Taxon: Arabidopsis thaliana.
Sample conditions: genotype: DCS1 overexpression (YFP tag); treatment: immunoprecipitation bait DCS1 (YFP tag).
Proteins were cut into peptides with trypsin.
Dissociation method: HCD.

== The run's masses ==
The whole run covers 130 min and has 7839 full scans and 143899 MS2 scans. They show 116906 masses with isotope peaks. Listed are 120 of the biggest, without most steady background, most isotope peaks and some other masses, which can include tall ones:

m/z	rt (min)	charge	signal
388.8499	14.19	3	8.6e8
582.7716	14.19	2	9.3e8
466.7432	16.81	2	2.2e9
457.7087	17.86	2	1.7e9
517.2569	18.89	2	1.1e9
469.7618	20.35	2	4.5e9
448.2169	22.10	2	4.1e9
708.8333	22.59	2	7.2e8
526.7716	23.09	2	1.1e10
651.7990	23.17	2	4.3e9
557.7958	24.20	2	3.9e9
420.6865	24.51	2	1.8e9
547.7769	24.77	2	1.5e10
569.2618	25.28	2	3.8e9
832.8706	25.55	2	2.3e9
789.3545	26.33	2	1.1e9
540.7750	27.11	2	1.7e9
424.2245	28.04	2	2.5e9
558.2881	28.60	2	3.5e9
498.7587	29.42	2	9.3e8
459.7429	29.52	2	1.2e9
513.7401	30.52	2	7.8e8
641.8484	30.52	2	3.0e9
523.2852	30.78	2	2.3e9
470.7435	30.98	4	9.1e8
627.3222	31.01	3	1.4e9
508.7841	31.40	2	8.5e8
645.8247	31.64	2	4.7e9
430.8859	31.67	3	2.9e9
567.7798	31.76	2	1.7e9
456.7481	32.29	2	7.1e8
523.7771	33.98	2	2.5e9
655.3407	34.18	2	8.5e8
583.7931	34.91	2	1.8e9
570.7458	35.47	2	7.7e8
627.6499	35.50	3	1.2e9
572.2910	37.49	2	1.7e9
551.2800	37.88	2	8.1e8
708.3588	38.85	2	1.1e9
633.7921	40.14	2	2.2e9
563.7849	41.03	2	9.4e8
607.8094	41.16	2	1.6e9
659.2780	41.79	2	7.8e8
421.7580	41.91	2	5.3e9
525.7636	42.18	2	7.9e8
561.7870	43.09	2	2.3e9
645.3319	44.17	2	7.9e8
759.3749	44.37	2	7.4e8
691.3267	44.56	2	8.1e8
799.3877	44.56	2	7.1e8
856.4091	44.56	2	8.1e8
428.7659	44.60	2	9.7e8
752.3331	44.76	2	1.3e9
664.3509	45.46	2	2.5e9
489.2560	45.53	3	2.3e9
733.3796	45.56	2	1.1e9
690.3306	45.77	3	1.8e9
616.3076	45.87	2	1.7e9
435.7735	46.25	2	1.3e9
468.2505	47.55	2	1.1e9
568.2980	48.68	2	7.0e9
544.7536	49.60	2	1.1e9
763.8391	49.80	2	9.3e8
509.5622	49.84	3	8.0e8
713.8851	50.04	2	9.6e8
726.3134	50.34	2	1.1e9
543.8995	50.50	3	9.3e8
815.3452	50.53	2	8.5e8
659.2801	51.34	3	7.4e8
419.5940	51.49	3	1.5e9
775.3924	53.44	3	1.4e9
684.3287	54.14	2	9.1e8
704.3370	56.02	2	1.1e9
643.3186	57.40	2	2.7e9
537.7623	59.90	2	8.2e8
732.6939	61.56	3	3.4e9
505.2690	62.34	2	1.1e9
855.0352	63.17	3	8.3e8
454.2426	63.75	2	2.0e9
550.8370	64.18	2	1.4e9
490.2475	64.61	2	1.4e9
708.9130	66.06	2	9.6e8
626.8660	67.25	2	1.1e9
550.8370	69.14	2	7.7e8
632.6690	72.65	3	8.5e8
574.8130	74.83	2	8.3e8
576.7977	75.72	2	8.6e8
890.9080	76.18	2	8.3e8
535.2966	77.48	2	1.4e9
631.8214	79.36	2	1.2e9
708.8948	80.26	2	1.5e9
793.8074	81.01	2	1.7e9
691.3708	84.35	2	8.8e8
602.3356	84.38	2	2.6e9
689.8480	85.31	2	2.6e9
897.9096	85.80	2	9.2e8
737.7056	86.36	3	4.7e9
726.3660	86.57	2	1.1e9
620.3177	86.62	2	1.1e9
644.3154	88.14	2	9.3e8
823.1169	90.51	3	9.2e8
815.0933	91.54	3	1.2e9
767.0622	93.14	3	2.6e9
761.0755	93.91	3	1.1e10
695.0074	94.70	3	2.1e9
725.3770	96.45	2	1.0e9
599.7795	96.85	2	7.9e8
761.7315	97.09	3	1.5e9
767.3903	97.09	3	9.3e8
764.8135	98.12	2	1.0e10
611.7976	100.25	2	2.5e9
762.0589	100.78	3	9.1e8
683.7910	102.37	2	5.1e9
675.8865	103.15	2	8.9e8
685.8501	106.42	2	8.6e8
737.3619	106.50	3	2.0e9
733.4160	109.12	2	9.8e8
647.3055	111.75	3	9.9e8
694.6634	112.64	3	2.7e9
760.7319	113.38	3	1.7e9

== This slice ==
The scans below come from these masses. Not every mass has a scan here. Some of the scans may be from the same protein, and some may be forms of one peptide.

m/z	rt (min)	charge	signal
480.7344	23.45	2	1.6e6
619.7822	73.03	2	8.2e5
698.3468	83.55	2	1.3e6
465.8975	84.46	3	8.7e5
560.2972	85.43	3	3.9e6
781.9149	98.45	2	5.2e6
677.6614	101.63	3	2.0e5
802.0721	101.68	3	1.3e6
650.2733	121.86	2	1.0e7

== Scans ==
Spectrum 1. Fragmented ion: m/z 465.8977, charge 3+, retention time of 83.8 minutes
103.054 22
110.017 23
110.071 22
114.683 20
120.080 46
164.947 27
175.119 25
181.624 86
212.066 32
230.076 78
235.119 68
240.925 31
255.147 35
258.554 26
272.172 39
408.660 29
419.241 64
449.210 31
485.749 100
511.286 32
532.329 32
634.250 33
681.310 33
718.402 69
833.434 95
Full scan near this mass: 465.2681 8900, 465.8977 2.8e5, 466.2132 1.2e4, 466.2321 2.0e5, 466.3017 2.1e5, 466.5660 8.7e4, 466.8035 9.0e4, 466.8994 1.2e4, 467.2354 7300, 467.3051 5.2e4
Possible peptides:
1. DNVPHDWLFPR	0.99
Protein: Sterol 3-beta-glucosyltransferase UGT80A2 (UGT80A2, Q9M8Z7)
Fragment assignments:
| m/z | ion |
|---|---|
| 485.749 | y7(2+) |
| 833.434 | y6 |
| 230.076 | b2 |
| 718.402 | y5 |
| 235.119 | int PH |
| 419.241 | y3 |
| 120.080 | imm(F) |
| 272.172 | y2 |
| 255.147 | y2-NH3 |
| 212.066 | b2-H2O |
| 532.329 | y4 |
| 175.119 | y1 |
| 110.071 | imm(H) |

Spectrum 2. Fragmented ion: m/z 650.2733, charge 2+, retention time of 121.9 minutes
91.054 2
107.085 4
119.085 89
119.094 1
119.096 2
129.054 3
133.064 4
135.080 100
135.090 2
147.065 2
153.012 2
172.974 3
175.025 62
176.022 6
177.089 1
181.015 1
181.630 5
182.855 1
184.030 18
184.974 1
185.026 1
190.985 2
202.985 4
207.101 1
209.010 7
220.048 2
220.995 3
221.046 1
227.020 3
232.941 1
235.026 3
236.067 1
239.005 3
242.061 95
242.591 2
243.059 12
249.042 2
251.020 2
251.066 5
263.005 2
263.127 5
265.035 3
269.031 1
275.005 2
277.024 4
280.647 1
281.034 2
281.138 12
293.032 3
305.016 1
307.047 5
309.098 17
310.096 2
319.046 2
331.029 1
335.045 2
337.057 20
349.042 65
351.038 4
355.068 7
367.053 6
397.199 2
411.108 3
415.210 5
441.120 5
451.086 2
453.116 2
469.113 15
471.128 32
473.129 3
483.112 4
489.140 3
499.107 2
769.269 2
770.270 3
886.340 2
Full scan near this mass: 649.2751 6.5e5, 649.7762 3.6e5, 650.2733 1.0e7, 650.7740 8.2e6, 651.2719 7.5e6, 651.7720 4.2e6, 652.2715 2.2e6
Possible peptides: no confident match

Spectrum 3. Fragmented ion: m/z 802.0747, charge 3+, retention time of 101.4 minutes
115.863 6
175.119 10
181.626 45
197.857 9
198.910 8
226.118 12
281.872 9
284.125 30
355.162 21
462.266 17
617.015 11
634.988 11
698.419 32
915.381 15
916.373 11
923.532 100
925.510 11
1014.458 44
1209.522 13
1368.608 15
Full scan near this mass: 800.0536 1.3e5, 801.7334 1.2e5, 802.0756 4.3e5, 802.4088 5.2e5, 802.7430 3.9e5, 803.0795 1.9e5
Possible peptides:
1. HDGTVEFEVPADAIPQPIVVDR	0.90
Protein: Sterol 3-beta-glucosyltransferase UGT80A2 (UGT80A2, Q9M8Z7)
Fragment assignments:
| m/z | ion |
|---|---|
| 923.532 | y8 |
| 1014.458 | b9 |
| 698.419 | y6 |
| 284.125 | int PAD |
| 355.162 | int PADA |
| 462.266 | y8(2+) |
| 915.381 | b8 |
| 1368.608 | b13 |
| 226.118 | int PQ |
| 175.119 | y1 |

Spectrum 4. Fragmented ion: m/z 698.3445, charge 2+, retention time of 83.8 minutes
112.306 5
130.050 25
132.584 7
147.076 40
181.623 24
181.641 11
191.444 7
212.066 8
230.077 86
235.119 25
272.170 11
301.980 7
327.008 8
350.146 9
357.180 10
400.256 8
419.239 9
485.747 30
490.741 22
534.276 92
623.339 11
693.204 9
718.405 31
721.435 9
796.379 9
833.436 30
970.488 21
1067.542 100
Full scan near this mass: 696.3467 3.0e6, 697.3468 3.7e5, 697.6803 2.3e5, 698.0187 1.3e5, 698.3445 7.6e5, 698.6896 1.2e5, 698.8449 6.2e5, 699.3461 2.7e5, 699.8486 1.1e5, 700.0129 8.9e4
Same neutral mass as scan 1, at another charge and at about the same time. The peaks in common include scan 1's b2, y2, y3, y5, y6 and y7(2+).
Possible peptides:
1. DNVPHDWLFPR	0.99
Protein: Sterol 3-beta-glucosyltransferase UGT80A2 (UGT80A2, Q9M8Z7)
Fragment assignments:
| m/z | ion |
|---|---|
| 1067.542 | y8 |
| 534.276 | y8(2+) |
| 230.077 | b2 |
| 718.405 | y5 |
| 485.747 | y7(2+) |
| 833.436 | y6 |
| 235.119 | int PH |
| 970.488 | y7 |
| 272.170 | y2 |
| 350.146 | int PHD |
| 796.379 | int PHDWLF |
| 419.239 | y3 |
| 212.066 | b2-H2O |

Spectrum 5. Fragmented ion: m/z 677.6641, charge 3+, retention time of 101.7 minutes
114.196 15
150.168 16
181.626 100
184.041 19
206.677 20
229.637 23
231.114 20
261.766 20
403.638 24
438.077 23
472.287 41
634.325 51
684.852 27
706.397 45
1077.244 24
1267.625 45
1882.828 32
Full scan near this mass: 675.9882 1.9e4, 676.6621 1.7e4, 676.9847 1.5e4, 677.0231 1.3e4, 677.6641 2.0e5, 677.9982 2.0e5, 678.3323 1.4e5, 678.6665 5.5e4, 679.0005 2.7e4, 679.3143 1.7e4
Possible peptides:
1. FTMPWTPTSEFPHPLSR	0.90
Protein: Sterol 3-beta-glucosyltransferase UGT80A2 (UGT80A2, Q9M8Z7)
Fragment assignments:
| m/z | ion |
|---|---|
| 634.325 | y11(2+) |
| 706.397 | y6 |
| 1267.625 | y11 |
| 472.287 | y4 |
| 684.852 | y12(2+) |
| 231.114 | b2-H2O |

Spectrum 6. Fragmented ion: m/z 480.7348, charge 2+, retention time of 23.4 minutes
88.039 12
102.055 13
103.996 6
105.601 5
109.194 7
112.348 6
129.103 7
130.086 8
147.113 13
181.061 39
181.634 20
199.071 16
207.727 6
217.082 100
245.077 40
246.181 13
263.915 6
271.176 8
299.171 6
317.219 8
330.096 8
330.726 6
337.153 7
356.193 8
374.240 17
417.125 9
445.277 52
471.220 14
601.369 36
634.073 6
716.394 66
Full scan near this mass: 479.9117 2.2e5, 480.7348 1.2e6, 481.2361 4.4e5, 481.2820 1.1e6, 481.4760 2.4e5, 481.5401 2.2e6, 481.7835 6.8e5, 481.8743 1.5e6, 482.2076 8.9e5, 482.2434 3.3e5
Possible peptides:
1. DEDGVAGAVK	0.99
Protein: Sterol 3-beta-glucosyltransferase UGT80A2 (UGT80A2, Q9M8Z7)
Fragment assignments:
| m/z | ion |
|---|---|
| 217.082 | a2 |
| 716.394 | y8 |
| 445.277 | y5 |
| 245.077 | b2 |
| 601.369 | y7 |
| 374.240 | y4 |
| 102.055 | imm(E) |
| 147.113 | y1 |
| 246.181 | y2 |
| 88.039 | a1 |
| 417.125 | b4 |
| 317.219 | y3 |
| 130.086 | y1-NH3 |
| 129.103 | y1-H2O |
| 299.171 | int VAGA |

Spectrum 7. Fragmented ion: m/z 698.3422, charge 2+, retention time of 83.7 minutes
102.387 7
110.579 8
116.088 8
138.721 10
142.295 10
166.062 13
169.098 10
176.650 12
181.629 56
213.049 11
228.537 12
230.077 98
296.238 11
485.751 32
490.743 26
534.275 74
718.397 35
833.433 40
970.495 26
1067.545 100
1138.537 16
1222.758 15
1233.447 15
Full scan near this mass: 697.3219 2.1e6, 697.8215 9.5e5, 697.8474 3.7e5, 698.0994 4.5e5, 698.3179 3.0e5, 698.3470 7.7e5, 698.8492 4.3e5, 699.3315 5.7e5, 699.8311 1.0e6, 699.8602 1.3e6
Same neutral mass as scan 1, in a different charge state and at about the same time. The peaks in common include that scan's b2, y5, y6 and y7(2+).
Possible peptides:
1. DNVPHDWLFPR	0.99
Protein: Sterol 3-beta-glucosyltransferase UGT80A2 (UGT80A2, Q9M8Z7)
Fragment assignments:
| m/z | ion |
|---|---|
| 1067.545 | y8 |
| 230.077 | b2 |
| 534.275 | y8(2+) |
| 833.433 | y6 |
| 718.397 | y5 |
| 485.751 | y7(2+) |
| 970.495 | y7 |
| 213.049 | b2-NH3 |

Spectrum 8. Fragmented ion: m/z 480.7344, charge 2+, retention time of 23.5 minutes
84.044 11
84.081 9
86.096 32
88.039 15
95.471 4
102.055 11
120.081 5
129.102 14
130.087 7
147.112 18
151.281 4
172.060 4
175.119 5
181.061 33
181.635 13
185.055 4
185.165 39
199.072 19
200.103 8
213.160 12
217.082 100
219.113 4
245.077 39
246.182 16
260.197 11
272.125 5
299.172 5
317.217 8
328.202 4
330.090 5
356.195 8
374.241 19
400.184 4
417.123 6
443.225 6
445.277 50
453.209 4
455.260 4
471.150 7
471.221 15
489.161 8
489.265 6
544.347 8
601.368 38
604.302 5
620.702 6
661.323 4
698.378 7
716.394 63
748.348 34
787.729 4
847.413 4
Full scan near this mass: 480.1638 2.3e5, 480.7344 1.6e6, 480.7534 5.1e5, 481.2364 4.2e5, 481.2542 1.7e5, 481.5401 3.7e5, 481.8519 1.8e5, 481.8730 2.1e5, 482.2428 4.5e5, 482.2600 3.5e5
The same precursor as scan 6 and at about the same time. Recurring here: scan 6's b4, y1, y2, y3, y4, y5, y7 and y8.
Possible peptides:
1. DEDGVAGAVK	0.99
Protein: Sterol 3-beta-glucosyltransferase UGT80A2 (UGT80A2, Q9M8Z7)
Fragment assignments:
| m/z | ion |
|---|---|
| 217.082 | a2 |
| 716.394 | y8 |
| 445.277 | y5 |
| 245.077 | b2 |
| 601.368 | y7 |
| 374.241 | y4 |
| 147.112 | y1 |
| 246.182 | y2 |
| 88.039 | a1 |
| 129.102 | y1-H2O |
| 102.055 | imm(E) |
| 84.044 | imm(E-H2O) |
| 84.081 | imm(K-NH3) |
| 317.217 | y3 |
| 544.347 | y6 |
| 200.103 | int AGA |
| 698.378 | y8-H2O |
| 130.087 | y1-NH3 |
| 417.123 | b4 |
| 272.125 | int DGV |
| 299.172 | int VAGA |

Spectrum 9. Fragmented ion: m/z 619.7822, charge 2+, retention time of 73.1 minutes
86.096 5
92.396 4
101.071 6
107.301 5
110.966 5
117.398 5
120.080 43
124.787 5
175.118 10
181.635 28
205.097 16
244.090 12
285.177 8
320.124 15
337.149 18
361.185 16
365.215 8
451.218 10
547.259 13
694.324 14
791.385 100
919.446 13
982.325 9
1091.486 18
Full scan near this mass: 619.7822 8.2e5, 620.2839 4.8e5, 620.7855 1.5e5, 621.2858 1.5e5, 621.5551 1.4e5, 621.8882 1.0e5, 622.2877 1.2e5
Possible peptides:
1. FGDQPFWGER	0.99
Protein: Sterol 3-beta-glucosyltransferase UGT80A2 (UGT80A2, Q9M8Z7)
Fragment assignments:
| m/z | ion |
|---|---|
| 791.385 | y6 |
| 120.080 | imm(F) |
| 1091.486 | y9 |
| 361.185 | y3 |
| 205.097 | b2 |
| 320.124 | b3 |
| 694.324 | y5 |
| 547.259 | y4 |
| 919.446 | y7 |
| 244.090 | int DQ |
| 175.118 | y1 |
| 451.218 | y7-H2O(2+) |
| 101.071 | imm(Q) |

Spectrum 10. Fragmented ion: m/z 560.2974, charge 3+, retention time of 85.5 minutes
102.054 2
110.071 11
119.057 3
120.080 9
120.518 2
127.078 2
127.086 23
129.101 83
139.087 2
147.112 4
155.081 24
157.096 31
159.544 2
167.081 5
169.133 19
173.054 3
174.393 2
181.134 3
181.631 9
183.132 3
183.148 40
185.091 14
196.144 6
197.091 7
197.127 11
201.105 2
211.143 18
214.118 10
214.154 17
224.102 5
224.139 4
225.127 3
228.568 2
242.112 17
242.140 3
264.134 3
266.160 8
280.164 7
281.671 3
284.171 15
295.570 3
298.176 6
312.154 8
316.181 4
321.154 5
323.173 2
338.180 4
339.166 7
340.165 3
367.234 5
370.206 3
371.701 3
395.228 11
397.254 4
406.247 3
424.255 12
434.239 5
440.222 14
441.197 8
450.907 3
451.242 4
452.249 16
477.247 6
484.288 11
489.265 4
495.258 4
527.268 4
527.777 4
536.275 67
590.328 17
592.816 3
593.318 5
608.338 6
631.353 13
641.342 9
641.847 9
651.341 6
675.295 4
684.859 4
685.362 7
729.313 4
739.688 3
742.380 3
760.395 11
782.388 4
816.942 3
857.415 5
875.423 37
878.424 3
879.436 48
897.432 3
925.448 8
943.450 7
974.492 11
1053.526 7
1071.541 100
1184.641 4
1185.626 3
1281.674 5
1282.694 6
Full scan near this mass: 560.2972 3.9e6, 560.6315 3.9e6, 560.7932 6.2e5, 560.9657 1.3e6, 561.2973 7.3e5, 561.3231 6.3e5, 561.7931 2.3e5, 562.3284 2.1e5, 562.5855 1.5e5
Possible peptides:
1. GVGPSPIPVDEFSLHK	0.99
Protein: Sterol 3-beta-glucosyltransferase UGT80A2 (UGT80A2, Q9M8Z7)
Fragment assignments:
| m/z | ion |
|---|---|
| 1071.541 | y9 |
| 129.101 | a2 |
| 536.275 | y9(2+) |
| 183.148 | int PI-CO |
| 875.423 | y7 |
| 157.096 | b2 |
| 155.081 | int GP |
| 127.086 | int GP-CO |
| 169.133 | int PV-CO |
| 211.143 | int PI |
| 242.112 | int GPS |
| 590.328 | b7-H2O |
| 284.171 | y2 |
| 185.091 | int PS |
| 631.353 | y5 |
| 395.228 | int PSPI |
| 197.127 | int PV |
| 484.288 | y4 |
| 760.395 | y6 |
| 974.492 | y8 |
| 110.071 | imm(H) |
| 214.118 | b3 |
| 641.847 | y11(2+) isotope |
| 641.342 | y11(2+) |
| 120.080 | imm(F) |
| 312.154 | int PVD |
| 266.160 | y2-H2O |
| 441.197 | int PVDE |
| 280.164 | int SPI-H2O |
| 1053.526 | y9-H2O |
| 339.166 | int GPSP |
| 685.362 | y12(2+) isotope |
| 608.338 | b7 |
| 477.247 | b6-H2O |
| 298.176 | int SPI |
| 224.102 | int GPS-H2O |
| 1281.674 | y11 |
| 857.415 | y7-H2O |
| 167.081 | int PS-H2O |
| 147.112 | y1 |
| 527.268 | y9-H2O(2+) |
| 684.859 | y12(2+) |
| 675.295 | int PVDEFS |
| 316.181 | y5(2+) |
| 495.258 | b6 |
| 397.254 | y3 |
| 338.180 | int SLH |
| 742.380 | y6-H2O |
| 592.816 | y10(2+) |
| 102.054 | imm(E) |
| 139.087 | b2-H2O |

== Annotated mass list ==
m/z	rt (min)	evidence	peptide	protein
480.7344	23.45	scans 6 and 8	DEDGVAGAVK	UGT80A2
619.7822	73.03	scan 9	FGDQPFWGER	UGT80A2
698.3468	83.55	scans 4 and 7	DNVPHDWLFPR	UGT80A2
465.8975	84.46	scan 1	DNVPHDWLFPR	UGT80A2
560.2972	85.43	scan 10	GVGPSPIPVDEFSLHK	UGT80A2
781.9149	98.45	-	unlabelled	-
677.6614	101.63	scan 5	FTMPWTPTSEFPHPLSR	UGT80A2
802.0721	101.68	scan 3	HDGTVEFEVPADAIPQPIVVDR	UGT80A2
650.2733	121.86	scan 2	unlabelled	-

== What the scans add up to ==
- Scans 1, 3, 4, 5, 6, 7, 8, 9 and 10: 6 peptides of Sterol 3-beta-glucosyltransferase UGT80A2 (UGT80A2, Q9M8Z7). These scans cover residues 148-169, 328-344, 501-511, 540-549, 554-569 and 595-604 of its 637 residues.